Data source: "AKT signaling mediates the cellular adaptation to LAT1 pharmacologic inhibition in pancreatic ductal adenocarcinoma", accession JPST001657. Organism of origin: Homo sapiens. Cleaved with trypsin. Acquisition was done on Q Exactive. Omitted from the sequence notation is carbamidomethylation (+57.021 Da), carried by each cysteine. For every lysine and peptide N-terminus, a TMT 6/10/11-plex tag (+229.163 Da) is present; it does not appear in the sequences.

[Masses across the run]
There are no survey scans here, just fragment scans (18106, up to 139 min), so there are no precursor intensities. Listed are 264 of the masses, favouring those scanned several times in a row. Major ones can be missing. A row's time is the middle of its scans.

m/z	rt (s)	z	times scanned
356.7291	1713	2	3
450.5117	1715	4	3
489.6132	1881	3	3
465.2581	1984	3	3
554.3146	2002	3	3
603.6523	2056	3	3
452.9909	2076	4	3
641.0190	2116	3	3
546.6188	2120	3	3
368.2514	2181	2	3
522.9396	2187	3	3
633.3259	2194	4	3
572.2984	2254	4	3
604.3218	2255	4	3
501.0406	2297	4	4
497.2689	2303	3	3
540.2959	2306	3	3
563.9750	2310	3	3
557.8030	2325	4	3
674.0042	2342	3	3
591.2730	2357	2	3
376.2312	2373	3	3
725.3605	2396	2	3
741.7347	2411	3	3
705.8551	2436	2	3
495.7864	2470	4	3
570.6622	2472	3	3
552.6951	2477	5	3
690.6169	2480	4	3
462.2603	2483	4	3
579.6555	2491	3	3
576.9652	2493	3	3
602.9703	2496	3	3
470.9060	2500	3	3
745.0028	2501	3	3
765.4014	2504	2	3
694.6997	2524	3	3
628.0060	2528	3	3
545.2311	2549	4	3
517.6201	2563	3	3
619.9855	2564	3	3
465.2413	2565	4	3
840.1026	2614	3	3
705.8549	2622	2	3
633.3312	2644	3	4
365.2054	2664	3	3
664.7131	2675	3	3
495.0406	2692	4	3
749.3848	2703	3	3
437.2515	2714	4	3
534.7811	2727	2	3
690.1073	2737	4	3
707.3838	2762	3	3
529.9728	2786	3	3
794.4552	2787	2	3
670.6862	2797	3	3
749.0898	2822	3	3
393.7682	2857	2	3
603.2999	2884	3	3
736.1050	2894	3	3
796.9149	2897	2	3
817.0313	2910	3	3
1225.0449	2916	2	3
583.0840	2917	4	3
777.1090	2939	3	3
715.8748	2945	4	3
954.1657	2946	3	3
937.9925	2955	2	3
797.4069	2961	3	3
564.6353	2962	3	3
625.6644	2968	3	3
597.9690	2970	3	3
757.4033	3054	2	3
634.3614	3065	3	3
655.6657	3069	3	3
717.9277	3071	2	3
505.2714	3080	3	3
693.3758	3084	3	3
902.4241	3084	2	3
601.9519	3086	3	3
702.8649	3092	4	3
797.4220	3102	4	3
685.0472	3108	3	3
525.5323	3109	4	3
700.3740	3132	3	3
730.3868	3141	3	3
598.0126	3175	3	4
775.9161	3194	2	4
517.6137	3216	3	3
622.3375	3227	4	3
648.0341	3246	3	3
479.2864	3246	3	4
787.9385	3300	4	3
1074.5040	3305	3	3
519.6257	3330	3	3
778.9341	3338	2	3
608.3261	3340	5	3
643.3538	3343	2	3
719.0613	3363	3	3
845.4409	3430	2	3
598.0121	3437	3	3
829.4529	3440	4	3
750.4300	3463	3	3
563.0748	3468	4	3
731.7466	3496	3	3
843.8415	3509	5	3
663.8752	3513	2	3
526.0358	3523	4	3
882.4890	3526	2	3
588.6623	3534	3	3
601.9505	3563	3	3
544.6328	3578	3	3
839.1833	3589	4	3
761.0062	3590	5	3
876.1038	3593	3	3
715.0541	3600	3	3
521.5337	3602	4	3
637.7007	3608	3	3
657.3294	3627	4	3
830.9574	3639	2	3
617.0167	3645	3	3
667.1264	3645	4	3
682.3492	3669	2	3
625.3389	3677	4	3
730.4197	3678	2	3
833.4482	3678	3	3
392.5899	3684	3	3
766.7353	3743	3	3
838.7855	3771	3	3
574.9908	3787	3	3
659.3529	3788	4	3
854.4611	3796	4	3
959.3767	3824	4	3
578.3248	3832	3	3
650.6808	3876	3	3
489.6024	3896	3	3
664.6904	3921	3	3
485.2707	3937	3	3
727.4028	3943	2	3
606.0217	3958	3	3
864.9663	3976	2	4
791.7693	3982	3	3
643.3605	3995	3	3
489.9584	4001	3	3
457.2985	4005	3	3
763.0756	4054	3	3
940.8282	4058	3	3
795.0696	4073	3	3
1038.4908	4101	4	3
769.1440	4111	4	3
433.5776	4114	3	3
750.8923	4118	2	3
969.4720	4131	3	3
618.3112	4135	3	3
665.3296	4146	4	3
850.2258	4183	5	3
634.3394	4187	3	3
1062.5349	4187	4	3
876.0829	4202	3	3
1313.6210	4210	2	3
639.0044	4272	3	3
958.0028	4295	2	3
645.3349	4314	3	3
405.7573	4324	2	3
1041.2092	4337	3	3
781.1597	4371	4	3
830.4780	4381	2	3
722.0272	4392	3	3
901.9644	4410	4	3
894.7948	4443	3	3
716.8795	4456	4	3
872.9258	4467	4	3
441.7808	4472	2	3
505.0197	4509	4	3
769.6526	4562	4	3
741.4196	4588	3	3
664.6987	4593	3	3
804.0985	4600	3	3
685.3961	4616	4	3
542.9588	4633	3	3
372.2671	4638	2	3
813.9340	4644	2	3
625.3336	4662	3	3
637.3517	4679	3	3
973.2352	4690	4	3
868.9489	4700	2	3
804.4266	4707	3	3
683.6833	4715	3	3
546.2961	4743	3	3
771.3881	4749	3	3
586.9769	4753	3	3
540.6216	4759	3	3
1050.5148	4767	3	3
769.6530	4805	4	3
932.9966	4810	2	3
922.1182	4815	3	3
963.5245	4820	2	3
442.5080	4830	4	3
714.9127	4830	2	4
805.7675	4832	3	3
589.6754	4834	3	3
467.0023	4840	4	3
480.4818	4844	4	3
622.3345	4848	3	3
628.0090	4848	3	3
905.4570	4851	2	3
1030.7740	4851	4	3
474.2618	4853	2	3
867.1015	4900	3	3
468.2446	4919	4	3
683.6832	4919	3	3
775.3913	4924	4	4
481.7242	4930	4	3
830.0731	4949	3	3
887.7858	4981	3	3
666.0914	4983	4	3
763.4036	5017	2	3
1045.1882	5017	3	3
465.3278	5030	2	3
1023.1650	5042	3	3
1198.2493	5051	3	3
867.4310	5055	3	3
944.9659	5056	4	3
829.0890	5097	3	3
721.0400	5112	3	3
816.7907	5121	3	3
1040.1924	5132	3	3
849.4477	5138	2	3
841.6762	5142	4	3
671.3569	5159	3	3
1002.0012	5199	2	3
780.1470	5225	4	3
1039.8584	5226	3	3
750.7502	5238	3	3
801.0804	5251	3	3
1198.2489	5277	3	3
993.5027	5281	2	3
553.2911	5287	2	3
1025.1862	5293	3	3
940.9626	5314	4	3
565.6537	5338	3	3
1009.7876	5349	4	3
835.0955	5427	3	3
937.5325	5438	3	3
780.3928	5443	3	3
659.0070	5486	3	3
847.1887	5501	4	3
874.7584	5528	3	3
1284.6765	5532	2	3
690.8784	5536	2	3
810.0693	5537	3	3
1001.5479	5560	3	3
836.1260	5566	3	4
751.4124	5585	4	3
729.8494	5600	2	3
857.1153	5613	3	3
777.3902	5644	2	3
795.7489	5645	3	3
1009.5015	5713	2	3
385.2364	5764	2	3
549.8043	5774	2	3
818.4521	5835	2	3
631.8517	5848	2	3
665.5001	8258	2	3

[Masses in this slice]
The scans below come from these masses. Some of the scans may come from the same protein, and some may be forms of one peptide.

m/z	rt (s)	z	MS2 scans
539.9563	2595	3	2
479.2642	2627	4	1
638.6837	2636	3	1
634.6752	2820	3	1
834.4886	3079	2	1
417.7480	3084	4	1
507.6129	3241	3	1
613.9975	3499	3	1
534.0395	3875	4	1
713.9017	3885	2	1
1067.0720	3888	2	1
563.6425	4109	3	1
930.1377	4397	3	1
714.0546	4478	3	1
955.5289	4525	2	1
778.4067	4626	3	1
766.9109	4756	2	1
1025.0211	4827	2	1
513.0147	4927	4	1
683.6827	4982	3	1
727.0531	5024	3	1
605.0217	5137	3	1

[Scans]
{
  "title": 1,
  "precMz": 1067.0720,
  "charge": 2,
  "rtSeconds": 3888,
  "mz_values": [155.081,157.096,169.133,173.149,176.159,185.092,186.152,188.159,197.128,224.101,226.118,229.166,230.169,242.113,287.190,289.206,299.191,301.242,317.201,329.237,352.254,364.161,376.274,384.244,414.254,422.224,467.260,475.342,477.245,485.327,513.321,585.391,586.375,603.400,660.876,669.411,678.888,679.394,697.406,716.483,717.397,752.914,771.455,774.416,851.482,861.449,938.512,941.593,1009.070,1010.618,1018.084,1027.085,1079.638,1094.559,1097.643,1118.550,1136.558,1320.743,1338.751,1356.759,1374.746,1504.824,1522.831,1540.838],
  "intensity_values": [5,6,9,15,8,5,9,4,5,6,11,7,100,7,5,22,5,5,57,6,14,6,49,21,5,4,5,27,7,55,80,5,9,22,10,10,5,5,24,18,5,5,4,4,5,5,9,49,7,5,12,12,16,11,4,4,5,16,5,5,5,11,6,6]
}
Ions assigned: 376.274 y(1) | 475.342 y(2) | 603.400 y(3) | 716.483 y(4) | 941.593 y(6) | 317.201 b(1) | 414.254 b(2) | 513.321 b(3) | 697.406 b(5) | 851.482 b(7) | 938.512 b(8) | 585.391 y(3)-H2O | 586.375 y(3)-NH3 | 1010.618 y(7)-H3PO4 | 1097.643 y(8)-H3PO4 | 1338.751 y(11)-H3PO4 | 1522.831 y(13)-H3PO4 | 679.394 b(5)-H2O | 1094.559 b(10)-H3PO4 | 289.206 a(1) | 485.327 a(3) | 669.411 a(5) | 1018.084 prec-H3PO4++ | 155.081 PG internal | 157.096 PS-CO internal | 169.133 PV-CO internal | 185.092 PS internal | 197.128 PV internal | 224.101 SPG-H2O internal | 226.118 PQ internal | 242.113 SPG internal | 467.260 PQLQ internal | 230.169 whole tag
Assignment: SPVPSPGSSS[Phospho]PQLQVK
Estimated probability: 0.90
Runners-up: SPVPSPGSS[Phospho]SPQLQVK - 0.05
These differ only in where the modification sits.

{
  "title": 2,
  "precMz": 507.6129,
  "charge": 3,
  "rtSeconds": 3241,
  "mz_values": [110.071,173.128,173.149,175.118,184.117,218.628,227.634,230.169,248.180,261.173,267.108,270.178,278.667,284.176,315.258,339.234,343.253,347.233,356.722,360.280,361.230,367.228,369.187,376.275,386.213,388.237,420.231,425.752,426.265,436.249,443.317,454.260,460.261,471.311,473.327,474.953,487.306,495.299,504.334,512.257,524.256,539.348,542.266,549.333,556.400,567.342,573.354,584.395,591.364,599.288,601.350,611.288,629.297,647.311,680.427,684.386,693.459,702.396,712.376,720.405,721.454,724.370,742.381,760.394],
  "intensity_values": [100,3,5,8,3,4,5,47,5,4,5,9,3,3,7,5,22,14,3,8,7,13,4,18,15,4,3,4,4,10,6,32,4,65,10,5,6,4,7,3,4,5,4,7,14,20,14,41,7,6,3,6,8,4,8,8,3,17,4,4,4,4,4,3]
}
Ions assigned: 376.275 y(1) | 504.334 y(2) | 343.253 b(1) | 471.311 b(2) | 584.395 b(3) | 721.454 b(4) | 361.230 b(4)++ | 425.752 b(5)++ | 487.306 y(2)-NH3 | 573.354 y(3)-H3PO4 | 702.396 y(4)-H3PO4 | 420.231 y(5)-H3PO4++ | 460.261 b(6)-H3PO4++ | 315.258 a(1) | 443.317 a(2) | 556.400 a(3) | 693.459 a(4) | 474.953 prec-H3PO4+++ | 267.108 HE internal | 110.071 immonium H | 230.169 whole tag
Assignment: LQLHES[Phospho]QK
Estimated probability: 0.99
Runners-up: nothing close

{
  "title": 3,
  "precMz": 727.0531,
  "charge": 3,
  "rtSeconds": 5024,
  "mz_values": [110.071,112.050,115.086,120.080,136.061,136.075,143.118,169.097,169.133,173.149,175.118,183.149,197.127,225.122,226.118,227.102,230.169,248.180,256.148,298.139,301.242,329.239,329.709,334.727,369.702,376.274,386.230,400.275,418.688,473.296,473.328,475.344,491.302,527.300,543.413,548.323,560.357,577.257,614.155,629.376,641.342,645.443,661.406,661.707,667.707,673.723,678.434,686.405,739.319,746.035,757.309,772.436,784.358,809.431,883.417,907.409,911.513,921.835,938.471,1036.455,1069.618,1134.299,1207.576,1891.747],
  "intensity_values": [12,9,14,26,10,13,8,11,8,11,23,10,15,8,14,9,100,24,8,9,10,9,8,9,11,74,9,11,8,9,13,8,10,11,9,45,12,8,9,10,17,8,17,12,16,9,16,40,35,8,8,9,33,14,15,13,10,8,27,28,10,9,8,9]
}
Ions assigned: 376.274 y(1) | 491.302 y(2) | 548.323 y(3) | 661.406 y(4) | 329.239 b(1) | 739.319 b(5) | 907.409 b(7) | 1036.455 b(8) | 473.296 y(2)-H2O | 772.436 y(5)-NH3 | 386.230 y(5)-H2O++ | 527.300 b(3)-H3PO4 | 641.342 b(5)-H3PO4 | 809.431 b(7)-H3PO4 | 938.471 b(8)-H3PO4 | 301.242 a(1) | 226.118 GPA internal | 298.139 PAE internal | 230.169 whole tag
Assignment: VS[Phospho]EGGPAEIAGLQIGDK
Estimated probability: 0.99
Runners-up: nothing close

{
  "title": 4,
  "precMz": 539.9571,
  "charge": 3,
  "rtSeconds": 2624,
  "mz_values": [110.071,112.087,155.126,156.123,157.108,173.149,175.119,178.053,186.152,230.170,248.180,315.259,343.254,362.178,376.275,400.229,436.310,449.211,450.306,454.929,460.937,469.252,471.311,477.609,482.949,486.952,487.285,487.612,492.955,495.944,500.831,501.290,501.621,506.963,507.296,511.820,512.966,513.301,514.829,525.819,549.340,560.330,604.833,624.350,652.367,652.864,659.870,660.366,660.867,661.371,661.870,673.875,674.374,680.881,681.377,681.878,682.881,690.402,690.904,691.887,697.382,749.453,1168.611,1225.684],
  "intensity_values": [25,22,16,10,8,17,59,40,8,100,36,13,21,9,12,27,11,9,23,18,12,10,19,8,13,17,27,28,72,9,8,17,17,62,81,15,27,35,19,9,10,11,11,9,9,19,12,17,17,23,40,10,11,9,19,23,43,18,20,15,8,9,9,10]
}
Ions assigned: -
Assignment: no confident match

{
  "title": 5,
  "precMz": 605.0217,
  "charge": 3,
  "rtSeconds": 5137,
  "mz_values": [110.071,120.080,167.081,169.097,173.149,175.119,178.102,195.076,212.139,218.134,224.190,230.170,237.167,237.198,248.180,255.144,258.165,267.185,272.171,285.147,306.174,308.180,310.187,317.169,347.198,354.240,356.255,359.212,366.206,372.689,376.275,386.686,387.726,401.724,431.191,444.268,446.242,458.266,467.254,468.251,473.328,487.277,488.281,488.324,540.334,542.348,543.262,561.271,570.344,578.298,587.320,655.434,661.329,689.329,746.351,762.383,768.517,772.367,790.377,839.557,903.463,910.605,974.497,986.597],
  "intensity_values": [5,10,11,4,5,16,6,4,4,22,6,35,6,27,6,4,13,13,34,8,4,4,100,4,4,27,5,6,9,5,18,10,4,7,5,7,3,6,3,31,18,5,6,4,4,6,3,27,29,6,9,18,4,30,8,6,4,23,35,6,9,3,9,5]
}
Ions assigned: 376.275 y(1) | 473.328 y(2) | 237.167 y(2)++ | 542.348 y(3) | 655.434 y(4) | 768.517 y(5) | 839.557 y(6) | 359.212 b(1) | 446.242 b(2) | 561.271 b(3) | 689.329 b(4) | 790.377 b(5) | 903.463 b(6) | 974.497 b(7) | 543.262 b(3)-H2O | 772.367 b(5)-H2O | 661.329 a(4) | 762.383 a(5) | 230.170 whole tag
Assignment: ESDQTLAALLS[Dehydrated]PK
Estimated probability: 0.90
Runners-up: nothing close

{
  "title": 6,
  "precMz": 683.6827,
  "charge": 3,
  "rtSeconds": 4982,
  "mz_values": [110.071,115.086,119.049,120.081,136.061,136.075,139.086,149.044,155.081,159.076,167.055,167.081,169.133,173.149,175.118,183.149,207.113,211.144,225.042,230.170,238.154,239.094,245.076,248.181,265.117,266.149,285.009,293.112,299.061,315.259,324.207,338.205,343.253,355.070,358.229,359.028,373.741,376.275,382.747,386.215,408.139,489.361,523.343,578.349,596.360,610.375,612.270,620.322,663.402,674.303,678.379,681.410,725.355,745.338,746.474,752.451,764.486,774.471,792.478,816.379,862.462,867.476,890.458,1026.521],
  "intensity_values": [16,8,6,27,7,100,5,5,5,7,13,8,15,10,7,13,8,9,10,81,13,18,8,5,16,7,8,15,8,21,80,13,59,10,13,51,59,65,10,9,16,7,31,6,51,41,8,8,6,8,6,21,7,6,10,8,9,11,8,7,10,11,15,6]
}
Ions assigned: 376.275 y(1) | 523.343 y(2) | 610.375 y(3) | 681.410 y(4) | 752.451 y(5) | 867.476 y(6) | 343.253 b(1) | 890.458 b(6) | 663.402 y(4)-H2O | 596.360 b(4)-H3PO4 | 792.478 b(6)-H3PO4 | 315.259 a(1) | 862.462 a(6) | 408.139 YED internal | 120.081 immonium F | 136.075 immonium Y | 230.170 whole tag
Assignment: LPSS[Phospho]PVYEDAASFK
Estimated probability: 0.80
Runners-up: LPS[Phospho]SPVYEDAASFK - 0.15
These differ only in where the modification sits.

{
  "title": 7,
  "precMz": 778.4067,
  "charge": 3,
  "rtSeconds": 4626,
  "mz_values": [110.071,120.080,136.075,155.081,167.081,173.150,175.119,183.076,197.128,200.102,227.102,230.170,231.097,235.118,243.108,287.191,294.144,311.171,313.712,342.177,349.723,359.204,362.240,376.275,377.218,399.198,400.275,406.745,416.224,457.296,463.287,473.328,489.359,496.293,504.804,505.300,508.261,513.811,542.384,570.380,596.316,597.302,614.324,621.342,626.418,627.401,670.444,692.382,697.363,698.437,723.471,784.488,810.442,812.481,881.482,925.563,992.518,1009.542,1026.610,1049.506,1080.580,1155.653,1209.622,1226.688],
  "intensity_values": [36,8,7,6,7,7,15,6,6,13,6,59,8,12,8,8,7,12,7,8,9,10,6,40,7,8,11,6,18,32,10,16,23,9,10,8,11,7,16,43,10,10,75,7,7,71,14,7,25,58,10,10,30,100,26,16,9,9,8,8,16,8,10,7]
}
Ions assigned: 175.119 y(1) | 359.204 y(3) | 416.224 y(4) | 614.324 y(6) | 287.191 b(1) | 400.275 b(2) | 457.296 b(3) | 570.380 b(4) | 627.401 b(5) | 698.437 b(6) | 812.481 b(7) | 925.563 b(8) | 1026.610 b(9) | 1155.653 b(10) | 1226.688 b(11) | 342.177 y(3)-NH3 | 399.198 y(4)-NH3 | 200.102 y(4)-NH3++ | 596.316 y(6)-H2O | 597.302 y(6)-NH3 | 697.363 y(7)-H3PO4 | 810.442 y(8)-H3PO4 | 881.482 y(9)-H3PO4 | 1009.542 y(10)-H3PO4 | 1080.580 y(11)-H3PO4 | 1209.622 y(12)-H3PO4 | 542.384 a(4) | 670.444 a(6) | 784.488 a(7) | 155.081 GP internal | 231.097 TE internal | 243.108 GAN internal | 230.170 whole tag
Assignment: GLGLGANLTEAQALT[Phospho]PTGPSR
Estimated probability: 0.99
Runners-up: nothing close

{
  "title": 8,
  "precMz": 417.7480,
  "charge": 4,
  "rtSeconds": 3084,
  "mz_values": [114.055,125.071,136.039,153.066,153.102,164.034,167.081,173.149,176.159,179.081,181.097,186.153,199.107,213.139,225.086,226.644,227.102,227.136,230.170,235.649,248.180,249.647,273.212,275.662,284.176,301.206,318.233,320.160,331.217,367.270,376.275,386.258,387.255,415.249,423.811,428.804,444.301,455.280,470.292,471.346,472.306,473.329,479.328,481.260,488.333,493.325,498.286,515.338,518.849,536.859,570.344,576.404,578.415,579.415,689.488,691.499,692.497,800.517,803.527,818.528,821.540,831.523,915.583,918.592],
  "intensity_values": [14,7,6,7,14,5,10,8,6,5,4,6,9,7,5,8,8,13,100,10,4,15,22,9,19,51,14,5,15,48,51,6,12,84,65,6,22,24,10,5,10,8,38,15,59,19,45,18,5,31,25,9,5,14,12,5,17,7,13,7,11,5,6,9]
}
Ions assigned: 376.275 y(1) | 367.270 y(2)++ | 423.811 y(3)++ | 488.333 y(4)++ | 536.859 y(5)++ | 301.206 b(1) | 415.249 b(2) | 479.328 y(4)-H2O++ | 498.286 b(3)-H3PO4 | 273.212 a(1) | 387.255 a(2) | 199.107 PE-CO internal | 227.102 PE internal | 471.346 LK internal | 230.170 whole tag
Assignment: ANT[Phospho]PELKK
Estimated probability: 0.99
Runners-up: nothing close

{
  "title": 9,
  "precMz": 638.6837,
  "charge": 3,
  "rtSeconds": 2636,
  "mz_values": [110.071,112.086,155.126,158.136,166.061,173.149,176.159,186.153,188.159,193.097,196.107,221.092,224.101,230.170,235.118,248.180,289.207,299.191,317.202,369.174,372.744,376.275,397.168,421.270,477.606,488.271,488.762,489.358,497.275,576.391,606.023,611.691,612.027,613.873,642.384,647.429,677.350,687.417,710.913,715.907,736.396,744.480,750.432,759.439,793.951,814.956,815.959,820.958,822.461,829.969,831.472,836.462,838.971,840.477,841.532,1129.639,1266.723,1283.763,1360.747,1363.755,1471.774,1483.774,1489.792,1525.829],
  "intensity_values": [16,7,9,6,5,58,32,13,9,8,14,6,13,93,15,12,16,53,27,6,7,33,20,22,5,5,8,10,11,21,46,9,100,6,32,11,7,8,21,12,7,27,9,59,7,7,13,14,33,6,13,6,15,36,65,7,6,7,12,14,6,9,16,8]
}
Ions assigned: 376.275 y(1) | 489.358 y(2) | 576.391 y(3) | 647.429 y(4) | 744.480 y(5) | 372.744 y(5)++ | 841.532 y(6) | 421.270 y(6)++ | 613.873 y(9)++ | 1283.763 y(10) | 642.384 y(10)++ | 710.913 y(11)++ | 759.439 y(12)++ | 397.168 b(1) | 1266.723 y(10)-NH3 | 750.432 y(12)-H2O++ | 488.271 b(7)-H3PO4++ | 369.174 a(1) | 606.023 prec-H3PO4+++ | 677.350 PHGQTR internal | 110.071 immonium H | 112.086 immonium R-NH3 | 230.170 whole tag
Assignment: S[Phospho]PHGQTRPPASLK
Estimated probability: 0.99
Runners-up: nothing close

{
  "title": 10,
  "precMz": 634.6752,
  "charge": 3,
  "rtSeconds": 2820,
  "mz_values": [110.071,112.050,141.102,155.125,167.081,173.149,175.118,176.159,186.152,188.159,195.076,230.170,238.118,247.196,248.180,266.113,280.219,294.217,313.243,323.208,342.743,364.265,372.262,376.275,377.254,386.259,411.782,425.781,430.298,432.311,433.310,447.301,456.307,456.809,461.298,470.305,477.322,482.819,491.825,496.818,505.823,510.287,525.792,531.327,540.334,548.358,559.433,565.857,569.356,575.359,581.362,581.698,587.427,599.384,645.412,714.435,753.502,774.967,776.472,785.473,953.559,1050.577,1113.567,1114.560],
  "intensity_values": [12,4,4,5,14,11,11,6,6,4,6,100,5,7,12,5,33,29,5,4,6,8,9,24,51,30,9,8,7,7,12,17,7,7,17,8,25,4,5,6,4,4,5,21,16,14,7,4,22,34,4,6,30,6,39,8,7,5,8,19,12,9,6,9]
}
Ions assigned: 376.275 y(1) | 477.322 y(2) | 548.358 y(3) | 645.412 y(4) | 323.208 y(4)++ | 587.427 b(1) | 294.217 b(1)++ | 342.743 b(2)++ | 510.287 b(5)++ | 531.327 y(3)-NH3 | 714.435 y(5)-H3PO4 | 785.473 y(6)-H3PO4 | 953.559 y(8)-H3PO4 | 753.502 b(3)-H3PO4 | 377.254 b(3)-H3PO4++ | 425.781 b(4)-H3PO4++ | 461.298 b(5)-H3PO4++ | 496.818 b(6)-H3PO4++ | 559.433 a(1) | 230.170 whole tag
Assignment: KPS[Phospho]PAAS[Phospho]PATK
Estimated probability: 0.99
Runners-up: nothing close

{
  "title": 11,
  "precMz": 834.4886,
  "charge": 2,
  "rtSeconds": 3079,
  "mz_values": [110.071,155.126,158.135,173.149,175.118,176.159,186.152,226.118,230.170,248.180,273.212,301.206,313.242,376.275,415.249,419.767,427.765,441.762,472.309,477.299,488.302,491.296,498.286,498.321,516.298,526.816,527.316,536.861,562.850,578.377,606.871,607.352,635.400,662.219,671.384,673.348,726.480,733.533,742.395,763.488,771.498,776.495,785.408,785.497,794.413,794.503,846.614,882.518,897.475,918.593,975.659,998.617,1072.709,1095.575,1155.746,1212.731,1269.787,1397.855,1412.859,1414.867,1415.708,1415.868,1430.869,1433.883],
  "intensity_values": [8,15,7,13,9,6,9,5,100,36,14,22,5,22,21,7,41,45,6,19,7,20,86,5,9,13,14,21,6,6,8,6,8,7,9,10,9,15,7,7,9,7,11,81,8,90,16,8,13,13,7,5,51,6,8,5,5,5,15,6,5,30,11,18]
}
Same neutral mass as scan 8, at another charge and at about the same time. The peaks in common include scan 8's b(1), b(2), y(1) and y(5)++.
Ions assigned: 376.275 y(1) | 733.533 y(2) | 846.614 y(3) | 975.659 y(4) | 1072.709 y(5) | 536.861 y(5)++ | 301.206 b(1) | 415.249 b(2) | 1155.746 y(6)-H3PO4 | 578.377 y(6)-H3PO4++ | 1269.787 y(7)-H3PO4 | 635.400 y(7)-H3PO4++ | 498.286 b(3)-H3PO4 | 273.212 a(1) | 785.497 prec-H3PO4++ | 230.170 whole tag
Assignment: ANT[Phospho]PELKK
Estimated probability: 0.99
Runners-up: nothing close

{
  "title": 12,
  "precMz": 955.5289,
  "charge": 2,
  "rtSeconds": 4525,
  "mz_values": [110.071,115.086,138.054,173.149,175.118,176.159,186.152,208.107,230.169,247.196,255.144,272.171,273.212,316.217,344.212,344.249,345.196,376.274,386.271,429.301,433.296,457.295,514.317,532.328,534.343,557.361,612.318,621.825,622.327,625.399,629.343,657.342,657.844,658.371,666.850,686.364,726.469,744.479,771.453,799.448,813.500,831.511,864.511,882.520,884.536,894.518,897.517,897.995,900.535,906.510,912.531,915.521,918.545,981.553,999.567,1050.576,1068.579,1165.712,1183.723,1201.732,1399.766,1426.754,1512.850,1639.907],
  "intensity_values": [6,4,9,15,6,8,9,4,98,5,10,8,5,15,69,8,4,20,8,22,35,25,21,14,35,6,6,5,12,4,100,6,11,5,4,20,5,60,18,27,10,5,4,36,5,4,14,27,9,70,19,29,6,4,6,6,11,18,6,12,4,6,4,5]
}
Ions assigned: -
Assignment: unassigned

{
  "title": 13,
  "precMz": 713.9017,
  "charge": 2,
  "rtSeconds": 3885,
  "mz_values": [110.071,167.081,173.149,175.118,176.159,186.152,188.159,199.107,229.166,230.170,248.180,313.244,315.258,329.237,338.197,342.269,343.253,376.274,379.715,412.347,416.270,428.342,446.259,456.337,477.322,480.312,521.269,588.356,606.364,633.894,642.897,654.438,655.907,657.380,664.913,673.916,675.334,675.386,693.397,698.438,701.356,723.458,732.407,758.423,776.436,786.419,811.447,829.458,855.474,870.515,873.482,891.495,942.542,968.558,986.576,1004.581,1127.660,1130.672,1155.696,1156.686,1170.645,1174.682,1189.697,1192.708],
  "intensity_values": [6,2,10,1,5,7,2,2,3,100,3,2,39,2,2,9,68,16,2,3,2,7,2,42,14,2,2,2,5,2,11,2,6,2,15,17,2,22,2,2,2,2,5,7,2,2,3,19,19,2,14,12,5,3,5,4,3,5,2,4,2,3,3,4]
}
Ions assigned: 376.274 y(1) | 477.322 y(2) | 606.364 y(3) | 343.253 b(1) | 456.337 b(2) | 654.438 b(4) | 588.356 y(3)-H2O | 675.386 y(4)-H3PO4 | 338.197 y(4)-H3PO4++ | 776.436 y(5)-H3PO4 | 873.482 y(6)-H3PO4 | 986.576 y(7)-H3PO4 | 723.458 b(5)-H3PO4 | 315.258 a(1) | 428.342 a(2) | 664.913 prec-H3PO4++ | 199.107 PT internal | 230.170 whole tag
Assignment: ILPTS[Phospho]ETK
Estimated probability: 0.95
Runners-up: nothing close

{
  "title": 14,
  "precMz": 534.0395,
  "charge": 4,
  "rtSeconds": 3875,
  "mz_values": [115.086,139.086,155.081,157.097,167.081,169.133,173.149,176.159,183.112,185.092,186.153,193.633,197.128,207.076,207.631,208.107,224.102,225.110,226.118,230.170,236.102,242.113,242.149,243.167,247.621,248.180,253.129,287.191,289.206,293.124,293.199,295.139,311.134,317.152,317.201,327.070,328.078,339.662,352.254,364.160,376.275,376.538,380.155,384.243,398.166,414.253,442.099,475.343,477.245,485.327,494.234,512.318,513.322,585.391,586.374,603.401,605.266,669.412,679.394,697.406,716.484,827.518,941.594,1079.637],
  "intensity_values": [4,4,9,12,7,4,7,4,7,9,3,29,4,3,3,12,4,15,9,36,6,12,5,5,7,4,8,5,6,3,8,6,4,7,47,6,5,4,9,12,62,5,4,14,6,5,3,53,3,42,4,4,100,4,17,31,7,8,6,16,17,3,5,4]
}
Same neutral mass as scan 1, in a different charge state and at about the same time. The peaks in common include scan 1's b(2), b(3), b(5), y(1), y(2), y(3), y(4) and y(6).
Ions assigned: 376.275 y(1) | 475.343 y(2) | 603.401 y(3) | 716.484 y(4) | 941.594 y(6) | 317.201 b(1) | 414.253 b(2) | 513.322 b(3) | 697.406 b(5) | 585.391 y(3)-H2O | 586.374 y(3)-NH3 | 827.518 y(5)-NH3 | 679.394 b(5)-H2O | 289.206 a(1) | 485.327 a(3) | 669.412 a(5) | 155.081 PG internal | 157.097 PS-CO internal | 167.081 PS-H2O internal | 169.133 PV-CO internal | 185.092 PS internal | 197.128 PV internal | 224.102 SPG-H2O internal | 226.118 PQ internal | 242.113 SPG internal | 242.149 QL internal | 230.170 whole tag
Assignment: SPVPSPGSSS[Phospho]PQLQVK
Estimated probability: 0.55
Runners-up: SPVPSPGS[Phospho]SSPQLQVK - 0.20; SPVPSPGSS[Phospho]SPQLQVK - 0.15
These differ only in where the modification sits.

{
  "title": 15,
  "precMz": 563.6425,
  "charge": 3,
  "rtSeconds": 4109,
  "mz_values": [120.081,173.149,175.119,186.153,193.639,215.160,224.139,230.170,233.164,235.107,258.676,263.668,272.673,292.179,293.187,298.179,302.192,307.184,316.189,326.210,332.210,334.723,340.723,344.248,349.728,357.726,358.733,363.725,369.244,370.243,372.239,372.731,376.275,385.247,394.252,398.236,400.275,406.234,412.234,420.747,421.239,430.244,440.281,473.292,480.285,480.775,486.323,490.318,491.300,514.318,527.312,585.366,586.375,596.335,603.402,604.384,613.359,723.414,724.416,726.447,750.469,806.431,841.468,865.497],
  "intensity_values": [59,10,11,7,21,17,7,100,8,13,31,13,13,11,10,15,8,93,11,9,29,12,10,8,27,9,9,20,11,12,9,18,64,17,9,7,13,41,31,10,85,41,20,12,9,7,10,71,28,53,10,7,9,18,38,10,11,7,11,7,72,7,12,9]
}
Ions assigned: 376.275 y(1) | 750.469 y(5) | 865.497 y(6) | 193.639 b(1)++ | 272.673 b(3)++ | 440.281 b(2)-NH3 | 527.312 b(3)-NH3 | 263.668 b(3)-H2O++ | 726.447 b(5)-H3PO4 | 363.725 b(5)-H3PO4++ | 841.468 b(6)-H3PO4 | 421.239 b(6)-H3PO4++ | 120.081 immonium F | 230.170 whole tag
Assignment: RASLS[Phospho]DIGFGK
Estimated probability: 0.70
Runners-up: RAS[Phospho]LSDIGFGK - 0.20; RASLS[Phospho]DIFGGK - 0.05

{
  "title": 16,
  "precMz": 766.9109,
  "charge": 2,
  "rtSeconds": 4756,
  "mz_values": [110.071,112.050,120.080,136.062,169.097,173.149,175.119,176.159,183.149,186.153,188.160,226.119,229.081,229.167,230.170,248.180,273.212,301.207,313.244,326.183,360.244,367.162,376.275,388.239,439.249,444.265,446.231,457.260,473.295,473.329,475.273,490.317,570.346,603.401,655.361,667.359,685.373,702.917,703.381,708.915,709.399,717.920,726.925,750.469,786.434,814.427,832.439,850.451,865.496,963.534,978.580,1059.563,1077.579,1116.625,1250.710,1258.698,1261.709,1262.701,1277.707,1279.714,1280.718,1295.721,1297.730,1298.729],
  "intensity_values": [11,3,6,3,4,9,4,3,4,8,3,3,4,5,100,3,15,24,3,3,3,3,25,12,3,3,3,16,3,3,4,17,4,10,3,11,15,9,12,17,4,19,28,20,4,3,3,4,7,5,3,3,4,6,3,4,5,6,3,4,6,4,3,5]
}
Ions assigned: 376.275 y(1) | 750.469 y(5) | 865.496 y(6) | 301.207 b(1) | 388.239 b(2) | 570.346 b(4)-H3PO4 | 685.373 b(5)-H3PO4 | 1059.563 b(9)-H3PO4 | 273.212 a(1) | 360.244 a(2) | 473.329 a(3) | 717.920 prec-H3PO4++ | 120.080 immonium F | 230.170 whole tag
Assignment: ASLS[Phospho]DIGFGK
Estimated probability: 0.90
Runners-up: ASS[Phospho]LDIGFGK - 0.05
The order of two neighbouring residues is in doubt.

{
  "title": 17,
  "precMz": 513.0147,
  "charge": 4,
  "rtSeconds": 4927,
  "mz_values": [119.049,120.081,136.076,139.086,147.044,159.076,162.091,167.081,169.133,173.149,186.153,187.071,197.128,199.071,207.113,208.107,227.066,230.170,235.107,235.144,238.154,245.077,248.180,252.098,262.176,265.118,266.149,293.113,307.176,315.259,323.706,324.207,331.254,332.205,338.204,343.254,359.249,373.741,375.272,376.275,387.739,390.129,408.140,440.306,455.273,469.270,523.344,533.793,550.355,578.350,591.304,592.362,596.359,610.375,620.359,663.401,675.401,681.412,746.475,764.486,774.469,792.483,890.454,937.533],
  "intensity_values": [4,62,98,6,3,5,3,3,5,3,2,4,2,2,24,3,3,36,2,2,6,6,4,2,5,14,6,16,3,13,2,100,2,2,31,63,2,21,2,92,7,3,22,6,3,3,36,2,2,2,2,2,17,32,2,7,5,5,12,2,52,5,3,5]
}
Ions assigned: 376.275 y(1) | 523.344 y(2) | 262.176 y(2)++ | 610.375 y(3) | 681.412 y(4) | 343.254 b(1) | 440.306 b(2) | 890.454 b(6) | 359.249 y(1)-NH3 | 592.362 y(3)-H2O | 663.401 y(4)-H2O | 332.205 y(4)-H2O++ | 596.359 b(4)-H3PO4 | 792.483 b(6)-H3PO4 | 315.259 a(1) | 159.076 AS internal | 169.133 PV-CO internal | 187.071 DA internal | 197.128 PV internal | 207.113 SF-CO internal | 227.066 ED-H2O internal | 235.107 SF internal | 245.077 ED internal | 265.118 YE-CO internal | 293.113 YE internal | 390.129 YED-H2O internal | 408.140 YED internal | 120.081 immonium F | 136.076 immonium Y | 230.170 whole tag
Assignment: LPSS[Phospho]PVYEDAASFK
Estimated probability: 0.75
Runners-up: LPS[Phospho]SPVYEDAASFK - 0.20
These differ only in where the modification sits.

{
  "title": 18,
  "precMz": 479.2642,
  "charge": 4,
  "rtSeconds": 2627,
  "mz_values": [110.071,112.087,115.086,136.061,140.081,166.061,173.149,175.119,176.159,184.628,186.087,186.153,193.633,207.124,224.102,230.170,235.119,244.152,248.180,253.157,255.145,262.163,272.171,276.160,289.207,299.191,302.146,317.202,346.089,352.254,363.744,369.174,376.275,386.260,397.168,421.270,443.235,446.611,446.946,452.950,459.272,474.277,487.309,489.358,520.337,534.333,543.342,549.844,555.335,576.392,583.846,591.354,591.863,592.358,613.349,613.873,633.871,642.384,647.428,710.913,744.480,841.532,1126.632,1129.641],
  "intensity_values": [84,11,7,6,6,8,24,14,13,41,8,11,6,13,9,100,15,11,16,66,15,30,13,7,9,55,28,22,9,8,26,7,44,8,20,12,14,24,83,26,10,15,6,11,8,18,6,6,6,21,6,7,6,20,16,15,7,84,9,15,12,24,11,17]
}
Same neutral mass as scan 9, at another charge and at about the same time. Shared peaks include that scan's y(3), y(4), y(5), y(6), y(6)++, y(9)++, y(10)++ and y(11)++.
Ions assigned: 376.275 y(1) | 489.358 y(2) | 576.392 y(3) | 647.428 y(4) | 744.480 y(5) | 841.532 y(6) | 421.270 y(6)++ | 549.844 y(8)++ | 613.873 y(9)++ | 642.384 y(10)++ | 710.913 y(11)++ | 474.277 y(11)+++ | 397.168 b(1) | 633.871 y(10)-NH3++ | 369.174 a(1) | 443.235 GQTR internal | 110.071 immonium H | 112.087 immonium R-NH3 | 230.170 whole tag
Assignment: S[Phospho]PHGQTRPPASLK
Estimated probability: 0.99
Runners-up: nothing close

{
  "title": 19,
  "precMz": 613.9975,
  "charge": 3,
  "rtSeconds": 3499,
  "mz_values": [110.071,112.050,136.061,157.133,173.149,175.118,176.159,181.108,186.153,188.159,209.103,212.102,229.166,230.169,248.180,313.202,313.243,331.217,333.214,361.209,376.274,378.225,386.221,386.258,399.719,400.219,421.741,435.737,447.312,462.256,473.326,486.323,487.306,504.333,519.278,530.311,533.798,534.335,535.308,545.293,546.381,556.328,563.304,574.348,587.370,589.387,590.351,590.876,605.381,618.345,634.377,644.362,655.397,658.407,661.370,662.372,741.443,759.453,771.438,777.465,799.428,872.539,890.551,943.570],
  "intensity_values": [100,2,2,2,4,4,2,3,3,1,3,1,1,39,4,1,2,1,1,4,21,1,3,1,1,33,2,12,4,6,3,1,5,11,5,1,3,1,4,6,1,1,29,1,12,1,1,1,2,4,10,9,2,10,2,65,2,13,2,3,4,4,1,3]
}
Ions assigned: 376.274 y(1) | 504.333 y(2) | 605.381 y(3) | 361.209 b(1) | 462.256 b(2) | 563.304 b(3) | 662.372 b(4) | 799.428 b(5) | 400.219 b(5)++ | 435.737 b(6)++ | 486.323 y(2)-H2O | 487.306 y(2)-NH3 | 587.370 y(3)-H2O | 658.407 y(4)-H2O | 759.453 y(5)-H3PO4 | 872.539 y(6)-H3PO4 | 943.570 y(7)-H3PO4 | 590.351 y(9)-H3PO4++ | 545.293 b(3)-H2O | 644.362 b(4)-H2O | 533.798 b(8)-H3PO4++ | 333.214 a(1) | 535.308 a(3) | 634.377 a(4) | 771.438 a(5) | 181.108 HA-CO internal | 209.103 HA internal | 110.071 immonium H | 230.169 whole tag
Assignment: MTTVHAIT[Phospho]ATQK
Estimated probability: 0.90
Runners-up: MTTVHAITAT[Phospho]QK - 0.10
These differ only in where the modification sits.

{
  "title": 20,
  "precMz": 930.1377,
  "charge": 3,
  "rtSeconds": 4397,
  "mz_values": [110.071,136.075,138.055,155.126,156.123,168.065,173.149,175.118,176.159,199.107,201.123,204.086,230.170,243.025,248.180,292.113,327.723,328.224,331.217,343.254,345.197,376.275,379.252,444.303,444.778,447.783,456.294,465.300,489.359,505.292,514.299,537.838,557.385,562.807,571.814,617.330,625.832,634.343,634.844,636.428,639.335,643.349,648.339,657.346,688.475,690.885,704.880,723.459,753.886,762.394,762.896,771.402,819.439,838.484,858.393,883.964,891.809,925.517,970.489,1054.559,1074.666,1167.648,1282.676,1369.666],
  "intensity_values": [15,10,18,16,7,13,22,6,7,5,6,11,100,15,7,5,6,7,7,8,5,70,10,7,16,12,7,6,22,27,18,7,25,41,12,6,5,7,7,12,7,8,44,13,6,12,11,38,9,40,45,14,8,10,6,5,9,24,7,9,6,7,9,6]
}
Ions assigned: 376.275 y(1) | 489.359 y(2) | 636.428 y(3) | 723.459 y(4) | 838.484 y(5) | 925.517 y(6) | 1054.559 y(7) | 1167.648 y(8) | 1282.676 y(9) | 331.217 b(1) | 688.475 b(2) | 379.252 b(3)-H3PO4++ | 447.783 b(4)-H3PO4++ | 505.292 b(5)-H3PO4++ | 562.807 b(6)-H3PO4++ | 648.339 b(8)-H3PO4++ | 704.880 b(9)-H3PO4++ | 762.394 b(10)-H3PO4++ | 110.071 immonium H | 230.170 whole tag | 762.896 b(10)-H3PO4++ iso1
Assignment: TKS[Phospho]HDDGNIDLESDSFLK
Estimated probability: 0.95
Runners-up: nothing close

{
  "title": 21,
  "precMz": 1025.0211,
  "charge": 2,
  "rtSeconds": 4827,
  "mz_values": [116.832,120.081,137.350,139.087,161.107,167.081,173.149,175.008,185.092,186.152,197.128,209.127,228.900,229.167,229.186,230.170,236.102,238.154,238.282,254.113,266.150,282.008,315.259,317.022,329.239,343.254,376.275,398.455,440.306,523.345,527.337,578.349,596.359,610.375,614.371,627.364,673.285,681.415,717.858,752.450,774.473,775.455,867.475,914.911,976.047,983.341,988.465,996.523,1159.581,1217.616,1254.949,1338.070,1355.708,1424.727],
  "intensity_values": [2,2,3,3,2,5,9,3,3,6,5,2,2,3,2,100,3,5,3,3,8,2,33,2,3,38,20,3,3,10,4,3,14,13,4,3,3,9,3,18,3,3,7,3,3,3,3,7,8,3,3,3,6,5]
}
Ions assigned: 376.275 y(1) | 523.345 y(2) | 610.375 y(3) | 681.415 y(4) | 752.450 y(5) | 867.475 y(6) | 996.523 y(7) | 1159.581 y(8) | 1355.708 y(10) | 343.254 b(1) | 440.306 b(2) | 527.337 b(3) | 1424.727 y(11)-H3PO4 | 596.359 b(4)-H3PO4 | 315.259 a(1) | 167.081 PS-H2O internal | 185.092 PS internal | 197.128 PV internal | 120.081 immonium F | 230.170 whole tag
Assignment: LPSS[Phospho]PVYEDAASFK
Estimated probability: 0.99
Runners-up: nothing close

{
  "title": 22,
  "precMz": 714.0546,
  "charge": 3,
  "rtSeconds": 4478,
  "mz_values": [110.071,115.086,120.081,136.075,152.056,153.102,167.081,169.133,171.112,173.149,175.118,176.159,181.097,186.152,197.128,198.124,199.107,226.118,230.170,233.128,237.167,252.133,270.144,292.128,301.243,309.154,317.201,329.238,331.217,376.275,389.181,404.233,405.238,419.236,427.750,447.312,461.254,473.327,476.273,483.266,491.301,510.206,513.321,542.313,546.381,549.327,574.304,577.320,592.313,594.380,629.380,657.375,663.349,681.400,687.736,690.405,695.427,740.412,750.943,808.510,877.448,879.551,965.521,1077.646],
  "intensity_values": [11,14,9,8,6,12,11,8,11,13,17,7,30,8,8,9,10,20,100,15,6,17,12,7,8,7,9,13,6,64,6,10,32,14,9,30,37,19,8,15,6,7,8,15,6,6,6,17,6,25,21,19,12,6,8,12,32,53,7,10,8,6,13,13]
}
Ions assigned: 376.275 y(1) | 447.312 y(2) | 594.380 y(3) | 695.427 y(4) | 808.510 y(5) | 879.551 y(6) | 1077.646 y(8) | 317.201 b(1) | 404.233 b(2) | 461.254 b(3) | 657.375 b(5) | 740.412 b(6)-H3PO4 | 965.521 b(8)-H3PO4 | 629.380 a(5) | 252.133 PTA-H2O internal | 270.144 PTA internal | 120.081 immonium F | 230.170 whole tag
Assignment: SSGPVT[Phospho]PQPTALTFAK
Estimated probability: 0.99
Runners-up: nothing close

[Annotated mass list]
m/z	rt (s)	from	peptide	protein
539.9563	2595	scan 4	not assigned	-
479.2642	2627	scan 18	S[Phospho]PHGQTRPPASLK	ECT2
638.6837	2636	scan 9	S[Phospho]PHGQTRPPASLK	ECT2
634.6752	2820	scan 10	KPS[Phospho]PAAS[Phospho]PATK	MICALL1
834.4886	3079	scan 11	ANT[Phospho]PELKK	ECT2
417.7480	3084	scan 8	ANT[Phospho]PELKK	ECT2
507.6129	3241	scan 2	LQLHES[Phospho]QK	CTTN
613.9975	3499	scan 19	MTTVHAIT[Phospho]ATQK (site uncertain)	GAPDH
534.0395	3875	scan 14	SPVPSPGSSS[Phospho]PQLQVK (site uncertain)	MICALL1
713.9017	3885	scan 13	ILPTS[Phospho]ETK	SON
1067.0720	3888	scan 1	SPVPSPGSSS[Phospho]PQLQVK (site uncertain)	MICALL1
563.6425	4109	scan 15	RASLS[Phospho]DIGFGK (site uncertain)	CDK18
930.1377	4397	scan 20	TKS[Phospho]HDDGNIDLESDSFLK	SON
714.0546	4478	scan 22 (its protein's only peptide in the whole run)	SSGPVT[Phospho]PQPTALTFAK	AUP1 (rests on one peptide)
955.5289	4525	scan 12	not assigned	-
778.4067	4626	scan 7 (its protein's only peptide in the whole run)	GLGLGANLTEAQALT[Phospho]PTGPSR	GPKOW (rests on one peptide)
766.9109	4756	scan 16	ASLS[Phospho]DIGFGK	CDK18
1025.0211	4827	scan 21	LPSS[Phospho]PVYEDAASFK	CTTN
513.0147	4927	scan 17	LPSS[Phospho]PVYEDAASFK (site uncertain)	CTTN
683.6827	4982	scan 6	LPSS[Phospho]PVYEDAASFK (site uncertain)	CTTN
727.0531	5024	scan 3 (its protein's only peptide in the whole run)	VS[Phospho]EGGPAEIAGLQIGDK	TAX1BP3 (rests on one peptide)
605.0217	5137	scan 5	ESDQTLAALLS[Dehydrated]PK	SON

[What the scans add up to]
- Scans 1, 10 and 14: 2 peptides of MICAL-like protein 1 (MICALL1, Q8N3F8). These scans cover residues 612-627 and 638-648 of its 863 residues.
- Scans 2, 6, 17 and 21: 2 peptides of Src substrate cortactin (CTTN, Q14247). These scans cover residues 256-263 and 415-428 of its 550 residues.
- Scans 5, 13 and 20: 3 peptides of Protein SON (SON, P18583). These scans cover residues 140-157, 1566-1573 and 1687-1699 of its 2426 residues.
- Scans 8, 9, 11 and 18: 2 peptides of Protein ECT2 (ECT2, Q9H8V3). These scans cover residues 357-364 and 716-728 of its 914 residues.
- Scans 15 and 16: 2 peptides of Cyclin-dependent kinase 18 (CDK18, Q07002). These scans cover residues 130-140 of its 474 residues.